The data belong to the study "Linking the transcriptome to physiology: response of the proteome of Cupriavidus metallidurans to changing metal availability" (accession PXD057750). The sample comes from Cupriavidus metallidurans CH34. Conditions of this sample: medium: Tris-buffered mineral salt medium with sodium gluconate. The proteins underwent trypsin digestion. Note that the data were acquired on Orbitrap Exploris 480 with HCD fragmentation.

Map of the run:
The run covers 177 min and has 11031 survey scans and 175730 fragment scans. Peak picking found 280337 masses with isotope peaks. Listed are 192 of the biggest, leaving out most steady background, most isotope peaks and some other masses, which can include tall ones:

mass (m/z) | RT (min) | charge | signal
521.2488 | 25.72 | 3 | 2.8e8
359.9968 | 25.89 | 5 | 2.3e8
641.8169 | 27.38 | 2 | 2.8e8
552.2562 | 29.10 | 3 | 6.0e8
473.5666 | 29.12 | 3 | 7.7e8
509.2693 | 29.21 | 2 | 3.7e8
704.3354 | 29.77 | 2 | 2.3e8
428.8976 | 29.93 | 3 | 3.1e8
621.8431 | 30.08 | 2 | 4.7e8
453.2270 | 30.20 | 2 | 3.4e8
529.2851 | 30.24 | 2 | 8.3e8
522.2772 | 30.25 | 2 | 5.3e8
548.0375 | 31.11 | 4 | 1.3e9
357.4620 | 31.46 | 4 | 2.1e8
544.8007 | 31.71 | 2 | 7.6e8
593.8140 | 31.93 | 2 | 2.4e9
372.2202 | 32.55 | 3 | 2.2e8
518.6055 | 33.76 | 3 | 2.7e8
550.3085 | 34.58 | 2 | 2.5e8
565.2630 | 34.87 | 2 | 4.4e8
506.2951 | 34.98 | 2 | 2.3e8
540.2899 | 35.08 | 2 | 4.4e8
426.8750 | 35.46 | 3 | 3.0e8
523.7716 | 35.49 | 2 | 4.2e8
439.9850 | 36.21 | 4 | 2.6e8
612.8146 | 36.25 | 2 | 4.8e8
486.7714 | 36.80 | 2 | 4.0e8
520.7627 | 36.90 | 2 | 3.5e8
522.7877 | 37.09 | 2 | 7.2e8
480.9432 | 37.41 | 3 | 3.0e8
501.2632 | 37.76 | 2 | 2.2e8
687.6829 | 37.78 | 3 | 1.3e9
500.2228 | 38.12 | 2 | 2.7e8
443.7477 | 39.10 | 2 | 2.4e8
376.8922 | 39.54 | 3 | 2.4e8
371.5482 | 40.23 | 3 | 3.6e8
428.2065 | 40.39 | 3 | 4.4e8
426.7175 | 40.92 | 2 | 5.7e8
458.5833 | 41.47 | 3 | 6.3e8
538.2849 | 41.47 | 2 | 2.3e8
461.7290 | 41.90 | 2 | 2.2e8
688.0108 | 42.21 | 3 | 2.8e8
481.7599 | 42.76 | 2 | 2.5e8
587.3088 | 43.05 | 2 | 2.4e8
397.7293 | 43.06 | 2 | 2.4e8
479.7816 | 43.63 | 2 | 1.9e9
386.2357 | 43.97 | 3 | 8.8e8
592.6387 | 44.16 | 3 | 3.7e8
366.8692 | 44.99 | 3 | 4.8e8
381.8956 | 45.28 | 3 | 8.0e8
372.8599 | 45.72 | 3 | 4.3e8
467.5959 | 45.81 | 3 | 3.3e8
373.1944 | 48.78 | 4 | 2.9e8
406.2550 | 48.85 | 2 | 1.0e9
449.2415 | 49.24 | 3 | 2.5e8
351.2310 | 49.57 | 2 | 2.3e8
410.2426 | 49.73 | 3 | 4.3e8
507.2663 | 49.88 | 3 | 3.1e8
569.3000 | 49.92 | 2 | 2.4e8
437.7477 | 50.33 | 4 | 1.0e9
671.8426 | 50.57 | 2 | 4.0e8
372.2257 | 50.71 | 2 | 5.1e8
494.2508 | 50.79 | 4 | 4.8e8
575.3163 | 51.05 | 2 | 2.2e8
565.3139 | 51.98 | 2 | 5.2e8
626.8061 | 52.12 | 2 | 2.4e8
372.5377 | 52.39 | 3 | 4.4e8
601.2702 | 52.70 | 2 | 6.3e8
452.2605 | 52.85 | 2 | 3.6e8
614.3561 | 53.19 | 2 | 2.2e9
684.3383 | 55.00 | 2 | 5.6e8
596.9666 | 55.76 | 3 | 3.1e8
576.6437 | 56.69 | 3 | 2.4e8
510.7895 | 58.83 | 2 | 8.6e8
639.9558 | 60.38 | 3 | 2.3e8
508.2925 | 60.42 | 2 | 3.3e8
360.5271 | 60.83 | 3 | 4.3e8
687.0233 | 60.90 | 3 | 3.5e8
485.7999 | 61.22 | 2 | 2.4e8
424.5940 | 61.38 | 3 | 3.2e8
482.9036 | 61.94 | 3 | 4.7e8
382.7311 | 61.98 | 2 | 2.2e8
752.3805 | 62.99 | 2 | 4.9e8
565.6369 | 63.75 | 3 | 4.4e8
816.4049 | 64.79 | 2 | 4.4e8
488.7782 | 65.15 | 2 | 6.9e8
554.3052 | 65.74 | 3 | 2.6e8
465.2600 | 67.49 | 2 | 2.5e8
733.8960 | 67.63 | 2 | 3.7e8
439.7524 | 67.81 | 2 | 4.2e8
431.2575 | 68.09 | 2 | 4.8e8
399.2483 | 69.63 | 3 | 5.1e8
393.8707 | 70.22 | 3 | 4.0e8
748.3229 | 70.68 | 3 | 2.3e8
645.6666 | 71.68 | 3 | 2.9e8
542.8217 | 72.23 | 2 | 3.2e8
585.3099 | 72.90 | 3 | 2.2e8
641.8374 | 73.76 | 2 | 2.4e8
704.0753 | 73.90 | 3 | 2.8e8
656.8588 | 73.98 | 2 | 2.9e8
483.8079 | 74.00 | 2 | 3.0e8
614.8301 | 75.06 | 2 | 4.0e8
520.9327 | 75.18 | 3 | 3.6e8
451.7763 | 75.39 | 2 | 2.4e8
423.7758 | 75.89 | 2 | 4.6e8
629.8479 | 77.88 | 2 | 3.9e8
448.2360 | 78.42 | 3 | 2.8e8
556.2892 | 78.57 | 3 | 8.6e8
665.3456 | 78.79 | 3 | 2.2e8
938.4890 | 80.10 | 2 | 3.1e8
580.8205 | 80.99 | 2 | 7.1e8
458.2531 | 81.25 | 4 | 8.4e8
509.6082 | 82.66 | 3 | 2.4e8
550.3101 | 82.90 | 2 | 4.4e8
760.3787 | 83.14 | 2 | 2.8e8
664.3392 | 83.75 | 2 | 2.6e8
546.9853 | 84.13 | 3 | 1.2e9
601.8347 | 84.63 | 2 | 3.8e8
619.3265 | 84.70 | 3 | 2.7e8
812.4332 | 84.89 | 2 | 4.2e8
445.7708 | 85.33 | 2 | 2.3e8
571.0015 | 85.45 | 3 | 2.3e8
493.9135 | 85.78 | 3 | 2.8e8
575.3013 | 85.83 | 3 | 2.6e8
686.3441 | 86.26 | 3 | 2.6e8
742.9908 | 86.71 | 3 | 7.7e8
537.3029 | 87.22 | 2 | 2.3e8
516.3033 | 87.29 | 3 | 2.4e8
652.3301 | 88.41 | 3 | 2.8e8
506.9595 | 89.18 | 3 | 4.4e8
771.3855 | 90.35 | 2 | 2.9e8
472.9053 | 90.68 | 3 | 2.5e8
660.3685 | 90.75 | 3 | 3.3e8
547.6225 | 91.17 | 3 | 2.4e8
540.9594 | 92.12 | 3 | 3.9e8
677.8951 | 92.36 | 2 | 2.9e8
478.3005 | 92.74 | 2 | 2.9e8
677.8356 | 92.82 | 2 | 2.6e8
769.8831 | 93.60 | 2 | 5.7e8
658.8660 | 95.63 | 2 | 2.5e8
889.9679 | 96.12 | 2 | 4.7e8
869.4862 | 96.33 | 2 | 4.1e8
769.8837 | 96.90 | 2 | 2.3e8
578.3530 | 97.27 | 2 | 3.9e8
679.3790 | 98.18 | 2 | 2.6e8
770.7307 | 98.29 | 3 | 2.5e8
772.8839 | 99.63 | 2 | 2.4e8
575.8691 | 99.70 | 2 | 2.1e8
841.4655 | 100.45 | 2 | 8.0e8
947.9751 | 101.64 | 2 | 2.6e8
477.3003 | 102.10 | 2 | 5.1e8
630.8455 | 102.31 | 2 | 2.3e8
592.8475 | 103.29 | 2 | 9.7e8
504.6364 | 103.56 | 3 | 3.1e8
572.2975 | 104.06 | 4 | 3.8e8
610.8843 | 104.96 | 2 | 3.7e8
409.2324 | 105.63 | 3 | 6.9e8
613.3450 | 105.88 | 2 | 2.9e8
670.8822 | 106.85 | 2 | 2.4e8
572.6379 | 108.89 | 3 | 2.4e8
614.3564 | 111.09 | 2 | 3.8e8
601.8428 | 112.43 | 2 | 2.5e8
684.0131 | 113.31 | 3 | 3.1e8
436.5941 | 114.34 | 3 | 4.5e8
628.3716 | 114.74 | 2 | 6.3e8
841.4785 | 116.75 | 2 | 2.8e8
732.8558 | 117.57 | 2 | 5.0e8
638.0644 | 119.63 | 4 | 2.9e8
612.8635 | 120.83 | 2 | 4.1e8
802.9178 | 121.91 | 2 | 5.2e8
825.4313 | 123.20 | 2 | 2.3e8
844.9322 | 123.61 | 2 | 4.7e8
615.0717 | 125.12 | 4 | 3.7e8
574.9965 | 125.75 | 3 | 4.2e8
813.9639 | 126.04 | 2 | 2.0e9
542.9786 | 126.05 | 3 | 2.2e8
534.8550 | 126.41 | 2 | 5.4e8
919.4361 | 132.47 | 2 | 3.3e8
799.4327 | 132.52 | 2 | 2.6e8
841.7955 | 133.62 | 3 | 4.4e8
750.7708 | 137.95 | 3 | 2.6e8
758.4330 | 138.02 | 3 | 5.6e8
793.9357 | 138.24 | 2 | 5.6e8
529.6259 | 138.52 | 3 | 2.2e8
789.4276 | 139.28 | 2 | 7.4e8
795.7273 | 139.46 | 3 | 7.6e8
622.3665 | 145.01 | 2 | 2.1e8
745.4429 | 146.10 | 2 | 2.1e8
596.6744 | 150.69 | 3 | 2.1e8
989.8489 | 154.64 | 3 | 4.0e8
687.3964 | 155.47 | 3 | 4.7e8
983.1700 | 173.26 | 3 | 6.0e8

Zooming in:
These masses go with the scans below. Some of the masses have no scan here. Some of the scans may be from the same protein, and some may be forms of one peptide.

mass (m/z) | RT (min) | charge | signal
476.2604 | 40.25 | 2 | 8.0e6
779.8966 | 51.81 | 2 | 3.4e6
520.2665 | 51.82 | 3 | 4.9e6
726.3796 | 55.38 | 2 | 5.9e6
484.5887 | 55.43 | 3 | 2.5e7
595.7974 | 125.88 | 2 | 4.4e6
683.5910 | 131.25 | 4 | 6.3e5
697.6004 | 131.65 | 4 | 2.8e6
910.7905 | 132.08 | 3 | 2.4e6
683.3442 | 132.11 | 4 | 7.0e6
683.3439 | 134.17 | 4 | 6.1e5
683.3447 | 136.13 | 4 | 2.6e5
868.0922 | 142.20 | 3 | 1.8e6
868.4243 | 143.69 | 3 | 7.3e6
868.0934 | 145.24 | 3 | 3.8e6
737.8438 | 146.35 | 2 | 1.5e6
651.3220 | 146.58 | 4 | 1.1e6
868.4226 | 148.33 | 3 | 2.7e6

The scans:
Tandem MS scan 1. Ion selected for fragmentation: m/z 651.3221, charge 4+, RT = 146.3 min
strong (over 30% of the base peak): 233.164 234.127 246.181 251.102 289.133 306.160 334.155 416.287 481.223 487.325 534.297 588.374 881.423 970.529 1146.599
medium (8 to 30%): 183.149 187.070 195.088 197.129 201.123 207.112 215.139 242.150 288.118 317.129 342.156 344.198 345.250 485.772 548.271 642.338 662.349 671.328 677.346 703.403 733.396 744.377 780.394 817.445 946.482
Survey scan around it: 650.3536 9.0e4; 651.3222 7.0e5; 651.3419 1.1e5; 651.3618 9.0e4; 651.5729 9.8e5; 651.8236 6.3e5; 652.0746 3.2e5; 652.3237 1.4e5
Best hit: WFFLTADYAFGHSLENDTAAVVK
Confidence: almost certain, 99%
Source protein: ABC-type transporter, periplasmic component (Rmet_3518, Q1LHI6)
Assigned peaks:
| m/z | ion |
|---|---|
| 187.070 | internal AD |
| 195.088 | internal GH |
| 197.129 | internal LT-H2O |
| 201.123 | internal SL |
| 215.139 | internal LT |
| 242.150 | internal AAV |
| 246.181 | y2 |
| 288.118 | internal TAD |
| 306.160 | a2 |
| 334.155 | b2 |
| 342.156 | internal FGH |
| 345.250 | y3 |
| 416.287 | y4 |
| 481.223 | b3 |
| 487.325 | y5 |
| 588.374 | y6 |
| 642.338 | y12++ |
| 677.346 | b5-H2O |
| 703.403 | y7 |
| 744.377 | y14++ |
| 817.445 | y8 |
| 881.423 | b7 |
| 946.482 | y9 |
| 1146.599 | y11 |

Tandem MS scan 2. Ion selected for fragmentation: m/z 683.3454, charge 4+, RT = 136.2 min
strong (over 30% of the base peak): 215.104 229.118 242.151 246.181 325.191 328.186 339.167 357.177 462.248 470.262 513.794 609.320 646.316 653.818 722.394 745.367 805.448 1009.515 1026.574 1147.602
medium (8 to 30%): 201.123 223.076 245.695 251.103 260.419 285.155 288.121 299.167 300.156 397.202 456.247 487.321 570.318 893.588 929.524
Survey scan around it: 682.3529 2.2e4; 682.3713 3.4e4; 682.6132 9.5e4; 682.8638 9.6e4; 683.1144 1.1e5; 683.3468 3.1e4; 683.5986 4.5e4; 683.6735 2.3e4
Against scan 1, the neutral mass is about 128.09 Da heavier. Recurring here: scan 1's y2 and y5. Shifted by that mass: scan 1's b2 to 462.248 (b3 here), b3 to 609.320 (b4 here), b7 to 1009.515 (b8 here).
Best hit: KWFFLTADYAFGHSLENDTAAVVK
Confidence: highly likely, 90%
Source protein: ABC-type transporter, periplasmic component (Rmet_3518, Q1LHI6)
Assigned peaks:
| m/z | ion |
|---|---|
| 242.151 | internal AAV |
| 246.181 | y2 |
| 288.121 | internal TAD |
| 339.167 | internal LEN-H2O |
| 357.177 | internal LEN |
| 462.248 | b3 |
| 487.321 | y5 |
| 609.320 | b4 |
| 722.394 | b5 |
| 805.448 | b6-H2O |
| 1009.515 | b8 |

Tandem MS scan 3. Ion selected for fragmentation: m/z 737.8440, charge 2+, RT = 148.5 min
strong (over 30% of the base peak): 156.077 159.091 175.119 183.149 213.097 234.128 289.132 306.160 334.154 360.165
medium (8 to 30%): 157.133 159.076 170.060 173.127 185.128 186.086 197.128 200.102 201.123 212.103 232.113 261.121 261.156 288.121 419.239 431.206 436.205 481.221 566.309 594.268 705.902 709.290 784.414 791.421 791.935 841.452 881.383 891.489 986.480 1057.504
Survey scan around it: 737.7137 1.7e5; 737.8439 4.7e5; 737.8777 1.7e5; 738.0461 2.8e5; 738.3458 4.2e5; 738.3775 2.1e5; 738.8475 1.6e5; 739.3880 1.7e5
Best hit: WFFLTADYAFGH
Confidence: almost certain, 99%
Source protein: ABC-type transporter, periplasmic component (Rmet_3518, Q1LHI6)
Assigned peaks:
| m/z | ion |
|---|---|
| 156.077 | y1 |
| 159.091 | imm. W |
| 213.097 | y2 |
| 306.160 | a2 |
| 334.154 | b2 |
| 360.165 | y3 |
| 431.206 | y4 |
| 481.221 | b3 |
| 594.268 | y5 |
| 709.290 | y6 |
| 881.383 | y8 |

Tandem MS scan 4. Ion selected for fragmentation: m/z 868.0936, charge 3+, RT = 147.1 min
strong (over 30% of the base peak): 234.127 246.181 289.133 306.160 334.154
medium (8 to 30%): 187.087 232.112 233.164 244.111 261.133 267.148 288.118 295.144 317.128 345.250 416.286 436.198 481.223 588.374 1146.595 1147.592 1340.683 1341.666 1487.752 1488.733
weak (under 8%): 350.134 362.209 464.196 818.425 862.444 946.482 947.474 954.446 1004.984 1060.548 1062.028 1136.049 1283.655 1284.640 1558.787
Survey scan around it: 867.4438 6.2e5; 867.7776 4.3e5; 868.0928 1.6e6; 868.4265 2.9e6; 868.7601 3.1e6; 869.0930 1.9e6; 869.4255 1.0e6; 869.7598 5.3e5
Same neutral mass as scan 1, in a different charge state. Shared peaks include scan 1's b2, b3, y2, y3, y4, y6, y9 and y11.
Best hit: WFFLTADYAFGHSLENDTAAVVK
Confidence: almost certain, 99%
Source protein: ABC-type transporter, periplasmic component (Rmet_3518, Q1LHI6)
Assigned peaks:
| m/z | ion |
|---|---|
| 246.181 | y2 |
| 267.148 | internal FF-CO |
| 288.118 | internal TAD |
| 295.144 | internal FF |
| 306.160 | a2 |
| 334.154 | b2 |
| 345.250 | y3 |
| 350.134 | internal ADY |
| 362.209 | internal FLT |
| 416.286 | y4 |
| 481.223 | b3 |
| 588.374 | y6 |
| 946.482 | y9 |
| 1004.984 | y19++ |
| 1146.595 | y11 |
| 1147.592 | y11 13C |
| 1283.655 | y12 |
| 1340.683 | y13 |
| 1487.752 | y14 |
| 1558.787 | y15 |

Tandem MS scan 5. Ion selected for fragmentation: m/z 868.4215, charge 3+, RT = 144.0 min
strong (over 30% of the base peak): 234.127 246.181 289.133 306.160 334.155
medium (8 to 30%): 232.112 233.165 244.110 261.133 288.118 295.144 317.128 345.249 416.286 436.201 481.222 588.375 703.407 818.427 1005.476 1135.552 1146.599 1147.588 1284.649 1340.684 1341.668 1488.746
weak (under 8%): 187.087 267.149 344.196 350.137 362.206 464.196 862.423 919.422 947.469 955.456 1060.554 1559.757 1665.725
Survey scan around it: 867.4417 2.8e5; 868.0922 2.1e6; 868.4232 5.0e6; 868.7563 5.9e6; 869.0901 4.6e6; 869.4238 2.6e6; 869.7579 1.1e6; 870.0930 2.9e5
Relative to scan 1, this peptide measures about 0.98 Da heavier. Shared peaks include scan 1's b2, b3, y2, y3, y4, y6 and y7. Moved by the same mass: that scan's y8 to 818.427, y9 to 947.469, y11 to 1147.588.
Best hit: WFFLTADYAFGHSLEN[+0.9840]DTAAVVK
Confidence: almost certain, 98%
Source protein: ABC-type transporter, periplasmic component (Rmet_3518, Q1LHI6)
Assigned peaks:
| m/z | ion |
|---|---|
| 246.181 | y2 |
| 267.149 | internal FF-CO |
| 288.118 | internal TAD |
| 295.144 | internal FF |
| 306.160 | a2 |
| 334.155 | b2 |
| 344.196 | internal FLT-H2O |
| 345.249 | y3 |
| 350.137 | internal ADY |
| 362.206 | internal FLT |
| 416.286 | y4 |
| 481.222 | b3 |
| 588.375 | y6 |
| 703.407 | y7 |
| 818.427 | y8 |
| 862.423 | p-H2O+++ |
| 919.422 | y17++ |
| 947.469 | y9 |
| 1005.476 | y19++ |
| 1060.554 | y10 |
| 1135.552 | y21++ |
| 1147.588 | y11 |
| 1284.649 | y12 |
| 1341.668 | y13 |
| 1488.746 | y14 |
| 1559.757 | y15 |

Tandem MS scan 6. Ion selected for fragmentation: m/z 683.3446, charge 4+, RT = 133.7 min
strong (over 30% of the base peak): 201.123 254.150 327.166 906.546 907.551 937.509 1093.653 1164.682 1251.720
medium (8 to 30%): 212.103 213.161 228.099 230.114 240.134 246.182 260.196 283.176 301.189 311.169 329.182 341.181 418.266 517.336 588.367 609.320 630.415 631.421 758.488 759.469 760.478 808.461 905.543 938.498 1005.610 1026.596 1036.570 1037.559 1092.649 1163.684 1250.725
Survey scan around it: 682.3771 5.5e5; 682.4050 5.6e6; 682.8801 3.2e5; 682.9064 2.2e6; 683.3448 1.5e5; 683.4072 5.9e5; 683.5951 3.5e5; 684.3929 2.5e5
Relative to scan 1, this peptide measures about 128.09 Da heavier. Recurring here: scan 1's y2 and y6. Shifted by that mass: that scan's b3 to 609.320 (b4 here).
Best hit: KWFFLTADYAFGHSLENDTAAVVK
Confidence: about even, 60%
Close rivals: other (about even, 40%)
Source protein: ABC-type transporter, periplasmic component (Rmet_3518, Q1LHI6), if the peptide is right
Assigned peaks:
| m/z | ion |
|---|---|
| 246.182 | y2 |
| 588.367 | y6 |
| 609.320 | b4 |

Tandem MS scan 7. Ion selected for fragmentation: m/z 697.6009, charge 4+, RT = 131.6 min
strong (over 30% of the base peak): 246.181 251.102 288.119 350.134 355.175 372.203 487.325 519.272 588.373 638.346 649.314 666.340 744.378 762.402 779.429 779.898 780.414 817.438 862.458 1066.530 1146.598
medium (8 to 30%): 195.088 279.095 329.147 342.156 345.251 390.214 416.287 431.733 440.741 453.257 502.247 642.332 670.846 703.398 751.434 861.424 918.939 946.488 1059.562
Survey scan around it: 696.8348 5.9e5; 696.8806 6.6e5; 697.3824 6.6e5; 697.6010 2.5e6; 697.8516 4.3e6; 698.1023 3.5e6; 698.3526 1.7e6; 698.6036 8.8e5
Against scan 2, this peptide measures about 57.02 Da heavier. The peaks in common include scan 2's y2 and y5. Moved by the same mass: that scan's b3 to 519.272, b4 to 666.340, b5 to 779.429, b8 to 1066.530.
Best hit: [+57.0215]-KWFFLTADYAFGHSLENDTAAVVK
Confidence: about even, 60%
Close rivals: K[+57.0215]WFFLTADYAFGHSLENDTAAVVK (less likely, 15%); other (less likely, 25%)
The site of the modification is ambiguous.
Source protein: ABC-type transporter, periplasmic component (Rmet_3518, Q1LHI6), if the peptide is right
Assigned peaks for the first candidate:
| m/z | ion |
|---|---|
| 195.088 | internal GH |
| 246.181 | y2 |
| 251.102 | internal DY-CO |
| 279.095 | internal DY |
| 288.119 | internal TAD |
| 342.156 | internal FGH |
| 345.251 | y3 |
| 350.134 | internal ADY |
| 355.175 | b2-NH3 |
| 372.203 | b2 |
| 390.214 | b5++ |
| 416.287 | y4 |
| 431.733 | b6-H2O++ |
| 440.741 | b6++ |
| 487.325 | y5 |
| 502.247 | b3-NH3 |
| 519.272 | b3 |
| 588.373 | y6 |
| 638.346 | a4 |
| 642.332 | y12++ |
| 649.314 | b4-NH3 |
| 666.340 | b4 |
| 670.846 | y13++ |
| 703.398 | y7 |
| 744.378 | y14++ |
| 751.434 | a5 |
| 762.402 | b5-NH3 |
| 779.429 | b5 |
| 779.898 | y15++ |
| 817.438 | y8 |
| 861.424 | y16++ |
| 862.458 | b6-H2O |
| 918.939 | y17++ |
| 946.488 | y9 |
| 1059.562 | y10 |
| 1066.530 | b8 |
| 1146.598 | y11 |

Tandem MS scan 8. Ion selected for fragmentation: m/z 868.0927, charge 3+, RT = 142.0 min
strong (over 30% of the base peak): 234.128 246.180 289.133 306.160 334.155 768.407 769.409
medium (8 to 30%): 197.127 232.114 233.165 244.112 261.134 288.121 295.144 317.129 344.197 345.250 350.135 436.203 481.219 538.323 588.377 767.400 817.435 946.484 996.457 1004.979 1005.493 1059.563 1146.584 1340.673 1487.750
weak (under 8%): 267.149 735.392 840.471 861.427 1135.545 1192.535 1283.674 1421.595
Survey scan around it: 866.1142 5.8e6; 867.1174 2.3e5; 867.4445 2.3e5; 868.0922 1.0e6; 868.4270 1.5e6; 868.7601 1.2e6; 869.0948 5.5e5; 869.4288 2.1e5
The same precursor as scan 4, but 5 min earlier. The peaks in common include scan 4's y3, y6, y9, y11, y12, y13, y14 and y19++.
Best hit: WFFLTADYAFGHSLENDTAAVVK
Confidence: almost certain, 99%
Source protein: ABC-type transporter, periplasmic component (Rmet_3518, Q1LHI6)
Assigned peaks:
| m/z | ion |
|---|---|
| 246.180 | y2 |
| 288.121 | internal TAD |
| 306.160 | a2 |
| 334.155 | b2 |
| 345.250 | y3 |
| 350.135 | internal ADY |
| 481.219 | b3 |
| 588.377 | y6 |
| 817.435 | y8 |
| 861.427 | y16++ |
| 946.484 | y9 |
| 996.457 | y19-NH3++ |
| 1004.979 | y19++ |
| 1059.563 | y10 |
| 1146.584 | y11 |
| 1283.674 | y12 |
| 1340.673 | y13 |
| 1487.750 | y14 |

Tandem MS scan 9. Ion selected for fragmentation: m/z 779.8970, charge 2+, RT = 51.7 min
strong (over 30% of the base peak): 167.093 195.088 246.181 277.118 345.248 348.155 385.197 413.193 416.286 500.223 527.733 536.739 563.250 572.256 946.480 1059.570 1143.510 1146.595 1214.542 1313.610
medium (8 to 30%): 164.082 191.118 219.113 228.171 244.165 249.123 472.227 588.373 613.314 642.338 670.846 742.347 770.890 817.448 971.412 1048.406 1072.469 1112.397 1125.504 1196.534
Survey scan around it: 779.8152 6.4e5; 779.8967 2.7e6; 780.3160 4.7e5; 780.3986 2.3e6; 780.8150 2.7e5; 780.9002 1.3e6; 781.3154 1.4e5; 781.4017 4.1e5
Compared with scan 8, this peptide measures about 1043.48 Da lighter. Shared peaks include that scan's y2, y3, y6, y8, y9, y10 and y11.
Best hit: AFGHSLENDTAAVVK
Confidence: almost certain, 99%
Source protein: ABC-type transporter, periplasmic component (Rmet_3518, Q1LHI6)
Assigned peaks:
| m/z | ion |
|---|---|
| 167.093 | internal GH-CO |
| 191.118 | a2 |
| 195.088 | internal GH |
| 219.113 | b2 |
| 228.171 | y2-H2O |
| 246.181 | y2 |
| 345.248 | y3 |
| 385.197 | a4 |
| 413.193 | b4 |
| 416.286 | y4 |
| 472.227 | a5 |
| 500.223 | b5 |
| 527.733 | b10-H2O++ |
| 536.739 | b10++ |
| 563.250 | b11-H2O++ |
| 572.256 | b11++ |
| 588.373 | y6 |
| 613.314 | b6 |
| 642.338 | y12++ |
| 670.846 | y13++ |
| 742.347 | b7 |
| 770.890 | p-H2O++ |
| 817.448 | y8 |
| 946.480 | y9 |
| 971.412 | b9 |
| 1059.570 | y10 |
| 1072.469 | b10 |
| 1125.504 | b11-H2O |
| 1143.510 | b11 |
| 1146.595 | y11 |
| 1196.534 | b12-H2O |
| 1214.542 | b12 |
| 1313.610 | b13 |

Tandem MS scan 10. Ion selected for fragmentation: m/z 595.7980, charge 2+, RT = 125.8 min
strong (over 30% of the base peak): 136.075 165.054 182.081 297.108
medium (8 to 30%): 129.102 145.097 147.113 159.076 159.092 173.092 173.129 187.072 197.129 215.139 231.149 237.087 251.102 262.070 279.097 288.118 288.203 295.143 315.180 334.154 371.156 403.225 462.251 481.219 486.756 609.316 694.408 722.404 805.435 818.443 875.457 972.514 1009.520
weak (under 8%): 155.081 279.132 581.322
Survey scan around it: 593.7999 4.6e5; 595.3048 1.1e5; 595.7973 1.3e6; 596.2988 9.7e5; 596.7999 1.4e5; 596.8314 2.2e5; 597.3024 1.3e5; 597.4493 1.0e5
Relative to scan 2, this peptide measures about 1539.77 Da lighter. Shared peaks include that scan's b3, b4, b5 and b8.
Best hit: KWFFLTADY
Confidence: almost certain, 99%
Source protein: ABC-type transporter, periplasmic component (Rmet_3518, Q1LHI6)
Assigned peaks:
| m/z | ion |
|---|---|
| 136.075 | imm. Y |
| 145.097 | internal TA-CO |
| 155.081 | internal TA-H2O |
| 159.076 | internal AD-CO |
| 159.092 | imm. W |
| 173.092 | internal TA |
| 182.081 | y1 |
| 187.072 | internal AD |
| 197.129 | internal LT-H2O |
| 215.139 | internal LT |
| 279.097 | y2-H2O |
| 288.118 | internal TAD |
| 295.143 | internal FF |
| 297.108 | y2 |
| 315.180 | b2 |
| 334.154 | internal WF |
| 403.225 | b6-H2O++ |
| 462.251 | b3 |
| 581.322 | a4 |
| 609.316 | b4 |
| 694.408 | a5 |
| 722.404 | b5 |
| 805.435 | b6-H2O |
| 1009.520 | b8 |

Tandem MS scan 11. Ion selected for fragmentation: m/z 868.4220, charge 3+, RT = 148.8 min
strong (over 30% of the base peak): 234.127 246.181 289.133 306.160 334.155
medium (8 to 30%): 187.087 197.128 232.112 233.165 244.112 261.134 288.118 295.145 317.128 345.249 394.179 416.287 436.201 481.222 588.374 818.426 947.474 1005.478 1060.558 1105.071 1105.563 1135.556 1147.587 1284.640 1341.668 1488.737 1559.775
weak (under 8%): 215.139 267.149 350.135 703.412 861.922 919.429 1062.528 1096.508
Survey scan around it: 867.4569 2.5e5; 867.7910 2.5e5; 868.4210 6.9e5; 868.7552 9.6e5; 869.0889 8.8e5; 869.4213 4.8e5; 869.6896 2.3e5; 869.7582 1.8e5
Same precursor as scan 5, but 5 min later. Recurring here: that scan's y11, y12, y13, y14, y15, y17++, y19++ and y21++.
Best hit: WFFLTADYAFGHSLEN[+0.9840]DTAAVVK
Confidence: almost certain, 98%
Source protein: ABC-type transporter, periplasmic component (Rmet_3518, Q1LHI6)
Assigned peaks:
| m/z | ion |
|---|---|
| 197.128 | internal LT-H2O |
| 215.139 | internal LT |
| 246.181 | y2 |
| 267.149 | internal FF-CO |
| 288.118 | internal TAD |
| 295.145 | internal FF |
| 306.160 | a2 |
| 334.155 | b2 |
| 345.249 | y3 |
| 350.135 | internal ADY |
| 416.287 | y4 |
| 481.222 | b3 |
| 588.374 | y6 |
| 703.412 | y7 |
| 818.426 | y8 |
| 861.922 | y16++ |
| 919.429 | y17++ |
| 947.474 | y9 |
| 1005.478 | y19++ |
| 1060.558 | y10 |
| 1135.556 | y21++ |
| 1147.587 | y11 |
| 1284.640 | y12 |
| 1341.668 | y13 |
| 1488.737 | y14 |
| 1559.775 | y15 |

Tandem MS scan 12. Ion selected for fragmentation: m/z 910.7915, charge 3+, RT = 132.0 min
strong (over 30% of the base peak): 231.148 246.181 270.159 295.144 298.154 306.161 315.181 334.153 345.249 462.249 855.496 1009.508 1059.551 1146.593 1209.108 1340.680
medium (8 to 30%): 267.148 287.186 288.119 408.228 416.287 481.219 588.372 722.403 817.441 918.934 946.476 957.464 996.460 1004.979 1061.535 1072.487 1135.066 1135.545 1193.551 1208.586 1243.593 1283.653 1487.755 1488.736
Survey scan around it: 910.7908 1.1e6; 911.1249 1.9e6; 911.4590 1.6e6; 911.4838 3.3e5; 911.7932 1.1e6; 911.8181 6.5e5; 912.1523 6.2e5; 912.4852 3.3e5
The same neutral mass as scan 2, in a different charge state, but 4 min earlier. Recurring here: that scan's b3, b5, b8 and y2.
Best hit: KWFFLTADYAFGHSLENDTAAVVK
Confidence: almost certain, 98%
Source protein: ABC-type transporter, periplasmic component (Rmet_3518, Q1LHI6)
Assigned peaks:
| m/z | ion |
|---|---|
| 246.181 | y2 |
| 267.148 | internal FF-CO |
| 287.186 | a2 |
| 288.119 | internal TAD |
| 295.144 | internal FF |
| 298.154 | b2-NH3 |
| 306.161 | internal WF-CO |
| 315.181 | b2 |
| 334.153 | internal WF |
| 345.249 | y3 |
| 408.228 | internal FFL |
| 416.287 | y4 |
| 462.249 | b3 |
| 481.219 | internal WFF |
| 588.372 | y6 |
| 722.403 | b5 |
| 817.441 | y8 |
| 918.934 | y17++ |
| 946.476 | y9 |
| 957.464 | b16++ |
| 996.460 | y19-NH3++ |
| 1004.979 | y19++ |
| 1009.508 | b8 |
| 1059.551 | y10 |
| 1061.535 | y20++ |
| 1135.066 | y21++ |
| 1146.593 | y11 |
| 1193.551 | b21++ |
| 1208.586 | y22++ |
| 1243.593 | b10 |
| 1283.653 | y12 |
| 1340.680 | y13 |
| 1487.755 | y14 |

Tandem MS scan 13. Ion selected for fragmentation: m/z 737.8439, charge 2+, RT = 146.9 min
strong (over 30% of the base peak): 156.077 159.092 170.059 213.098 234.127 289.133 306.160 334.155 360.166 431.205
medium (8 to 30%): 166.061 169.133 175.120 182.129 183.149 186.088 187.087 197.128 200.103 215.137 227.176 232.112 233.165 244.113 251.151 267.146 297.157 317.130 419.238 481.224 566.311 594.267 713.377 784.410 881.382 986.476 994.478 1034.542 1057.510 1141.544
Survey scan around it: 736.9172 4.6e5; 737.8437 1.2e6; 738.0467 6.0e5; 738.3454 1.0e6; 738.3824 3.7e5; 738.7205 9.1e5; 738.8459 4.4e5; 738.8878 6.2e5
The same precursor as scan 3, but 2 min earlier. The peaks in common include scan 3's b2, b3, y1, y2, y3, y4, y5 and y8.
Best hit: WFFLTADYAFGH
Confidence: almost certain, 99%
Source protein: ABC-type transporter, periplasmic component (Rmet_3518, Q1LHI6)
Assigned peaks:
| m/z | ion |
|---|---|
| 156.077 | y1 |
| 159.092 | imm. W |
| 197.128 | internal LT-H2O |
| 213.098 | y2 |
| 215.137 | internal LT |
| 306.160 | a2 |
| 334.155 | b2 |
| 360.166 | y3 |
| 431.205 | y4 |
| 481.224 | b3 |
| 594.267 | y5 |
| 881.382 | y8 |
| 994.478 | y9 |
| 1141.544 | y10 |

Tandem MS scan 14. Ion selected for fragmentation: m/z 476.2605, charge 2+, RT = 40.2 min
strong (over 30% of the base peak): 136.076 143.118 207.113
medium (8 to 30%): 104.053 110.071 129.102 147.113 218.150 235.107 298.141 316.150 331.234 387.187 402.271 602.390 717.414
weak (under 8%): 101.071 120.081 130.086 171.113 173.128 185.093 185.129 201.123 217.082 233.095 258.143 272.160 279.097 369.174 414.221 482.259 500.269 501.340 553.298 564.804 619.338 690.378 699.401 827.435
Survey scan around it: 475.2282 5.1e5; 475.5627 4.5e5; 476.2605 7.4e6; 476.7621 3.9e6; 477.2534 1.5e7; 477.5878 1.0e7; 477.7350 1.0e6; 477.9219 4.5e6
Best hit: AYDTVALAK
Confidence: almost certain, 99%
Source protein: ABC-type transporter, periplasmic component (Rmet_3518, Q1LHI6)
Assigned peaks:
| m/z | ion |
|---|---|
| 129.102 | y1-H2O |
| 130.086 | y1-NH3 |
| 136.076 | imm. Y |
| 143.118 | internal VA-CO |
| 147.113 | y1 |
| 171.113 | internal VA |
| 185.129 | internal AL |
| 201.123 | y2-NH3 |
| 207.113 | a2 |
| 217.082 | internal DT |
| 218.150 | y2 |
| 235.107 | b2 |
| 272.160 | internal TVA |
| 279.097 | internal YD |
| 298.141 | internal DTV-H2O |
| 316.150 | internal DTV |
| 331.234 | y3 |
| 387.187 | internal DTVA |
| 402.271 | y4 |
| 501.340 | y5 |
| 602.390 | y6 |
| 699.401 | y7-H2O |
| 717.414 | y7 |

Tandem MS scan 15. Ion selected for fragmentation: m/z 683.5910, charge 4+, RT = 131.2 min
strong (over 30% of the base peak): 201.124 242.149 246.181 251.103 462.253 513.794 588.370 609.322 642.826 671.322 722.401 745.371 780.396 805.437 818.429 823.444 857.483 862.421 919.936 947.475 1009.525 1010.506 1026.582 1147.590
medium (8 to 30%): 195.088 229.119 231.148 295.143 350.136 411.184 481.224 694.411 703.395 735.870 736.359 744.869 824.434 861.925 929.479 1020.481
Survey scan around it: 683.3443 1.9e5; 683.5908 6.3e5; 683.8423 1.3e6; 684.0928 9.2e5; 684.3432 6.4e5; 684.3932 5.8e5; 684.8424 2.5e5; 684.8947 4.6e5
Against scan 12, the neutral mass is about 0.98 Da heavier. The peaks in common include that scan's b3, b5, b8, y2 and y6. Shifted by that mass: that scan's y8 to 818.429, y9 to 947.475, y11 to 1147.590.
Best hit: KWFFLTADYAFGHSLEN[+0.9840]DTAAVVK
Confidence: almost certain, 98%
Source protein: ABC-type transporter, periplasmic component (Rmet_3518, Q1LHI6)
Assigned peaks:
| m/z | ion |
|---|---|
| 195.088 | internal GH |
| 201.124 | internal SL |
| 242.149 | internal AAV |
| 246.181 | y2 |
| 295.143 | internal FF |
| 350.136 | internal ADY |
| 462.253 | b3 |
| 481.224 | internal WFF |
| 588.370 | y6 |
| 609.322 | b4 |
| 642.826 | y12++ |
| 694.411 | a5 |
| 703.395 | y7 |
| 722.401 | b5 |
| 735.870 | y14-H2O++ |
| 736.359 | y14-NH3++ |
| 744.869 | y14++ |
| 745.371 | y14++ 13C |
| 780.396 | y15++ |
| 805.437 | b6-H2O |
| 818.429 | y8 |
| 823.444 | b6 |
| 861.925 | y16++ |
| 862.421 | b23+++ |
| 947.475 | y9 |
| 1009.525 | b8 |
| 1147.590 | y11 |

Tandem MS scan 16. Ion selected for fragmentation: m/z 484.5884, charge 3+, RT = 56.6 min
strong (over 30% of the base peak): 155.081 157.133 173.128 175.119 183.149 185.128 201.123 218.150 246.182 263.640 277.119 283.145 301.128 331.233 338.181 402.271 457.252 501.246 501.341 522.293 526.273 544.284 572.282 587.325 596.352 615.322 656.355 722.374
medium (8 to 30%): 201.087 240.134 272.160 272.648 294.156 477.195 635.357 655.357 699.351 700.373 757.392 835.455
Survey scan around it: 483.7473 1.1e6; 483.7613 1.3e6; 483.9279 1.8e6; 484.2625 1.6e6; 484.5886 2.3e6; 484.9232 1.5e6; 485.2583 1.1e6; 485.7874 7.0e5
Relative to scan 14, this peptide measures about 500.24 Da heavier. The peaks in common include that scan's y2, y3, y4 and y5.
Best hit: TVHYAYDTVALAK
Confidence: almost certain, 99%
Source protein: ABC-type transporter, periplasmic component (Rmet_3518, Q1LHI6)
Assigned peaks:
| m/z | ion |
|---|---|
| 173.128 | a2 |
| 201.123 | b2 |
| 218.150 | y2 |
| 272.160 | internal TVA |
| 331.233 | y3 |
| 338.181 | b3 |
| 402.271 | y4 |
| 501.246 | b4 |
| 501.341 | y5 |
| 544.284 | a5 |
| 572.282 | b5 |

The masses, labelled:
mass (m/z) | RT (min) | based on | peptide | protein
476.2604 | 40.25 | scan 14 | AYDTVALAK | ABC-type transporter, periplasmic component (Q1LHI6)
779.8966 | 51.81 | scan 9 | AFGHSLENDTAAVVK | ABC-type transporter, periplasmic component (Q1LHI6)
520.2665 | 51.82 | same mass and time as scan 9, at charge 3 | AFGHSLENDTAAVVK | ABC-type transporter, periplasmic component (Q1LHI6)
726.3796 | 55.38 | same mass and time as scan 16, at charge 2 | TVHYAYDTVALAK | ABC-type transporter, periplasmic component (Q1LHI6)
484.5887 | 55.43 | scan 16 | TVHYAYDTVALAK | ABC-type transporter, periplasmic component (Q1LHI6)
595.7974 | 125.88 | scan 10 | KWFFLTADY | ABC-type transporter, periplasmic component (Q1LHI6)
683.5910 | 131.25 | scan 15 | KWFFLTADYAFGHSLEN[+0.9840]DTAAVVK | ABC-type transporter, periplasmic component (Q1LHI6)
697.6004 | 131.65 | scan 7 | [+57.0215]-KWFFLTADYAFGHSLENDTAAVVK (uncertain) | ABC-type transporter, periplasmic component (Q1LHI6), if the peptide is right
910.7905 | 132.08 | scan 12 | KWFFLTADYAFGHSLENDTAAVVK | ABC-type transporter, periplasmic component (Q1LHI6)
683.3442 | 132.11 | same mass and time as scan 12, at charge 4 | KWFFLTADYAFGHSLENDTAAVVK | ABC-type transporter, periplasmic component (Q1LHI6)
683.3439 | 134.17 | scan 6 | KWFFLTADYAFGHSLENDTAAVVK (uncertain) | ABC-type transporter, periplasmic component (Q1LHI6), if the peptide is right
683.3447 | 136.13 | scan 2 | KWFFLTADYAFGHSLENDTAAVVK | ABC-type transporter, periplasmic component (Q1LHI6)
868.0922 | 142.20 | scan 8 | WFFLTADYAFGHSLENDTAAVVK | ABC-type transporter, periplasmic component (Q1LHI6)
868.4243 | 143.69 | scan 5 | WFFLTADYAFGHSLEN[+0.9840]DTAAVVK | ABC-type transporter, periplasmic component (Q1LHI6)
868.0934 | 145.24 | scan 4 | WFFLTADYAFGHSLENDTAAVVK | ABC-type transporter, periplasmic component (Q1LHI6)
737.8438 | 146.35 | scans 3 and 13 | WFFLTADYAFGH | ABC-type transporter, periplasmic component (Q1LHI6)
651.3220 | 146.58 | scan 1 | WFFLTADYAFGHSLENDTAAVVK | ABC-type transporter, periplasmic component (Q1LHI6)
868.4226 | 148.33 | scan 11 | WFFLTADYAFGHSLEN[+0.9840]DTAAVVK | ABC-type transporter, periplasmic component (Q1LHI6)

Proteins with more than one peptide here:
- Scans 1, 2, 3, 4, 5, 8, 9, 10, 11, 12, 13, 14, 15 and 16: 7 peptides of ABC-type transporter, periplasmic component (Rmet_3518, Q1LHI6). These scans cover residues 143-155 and 168-191 of its 402 residues. Scans 6 and 7 may belong here too.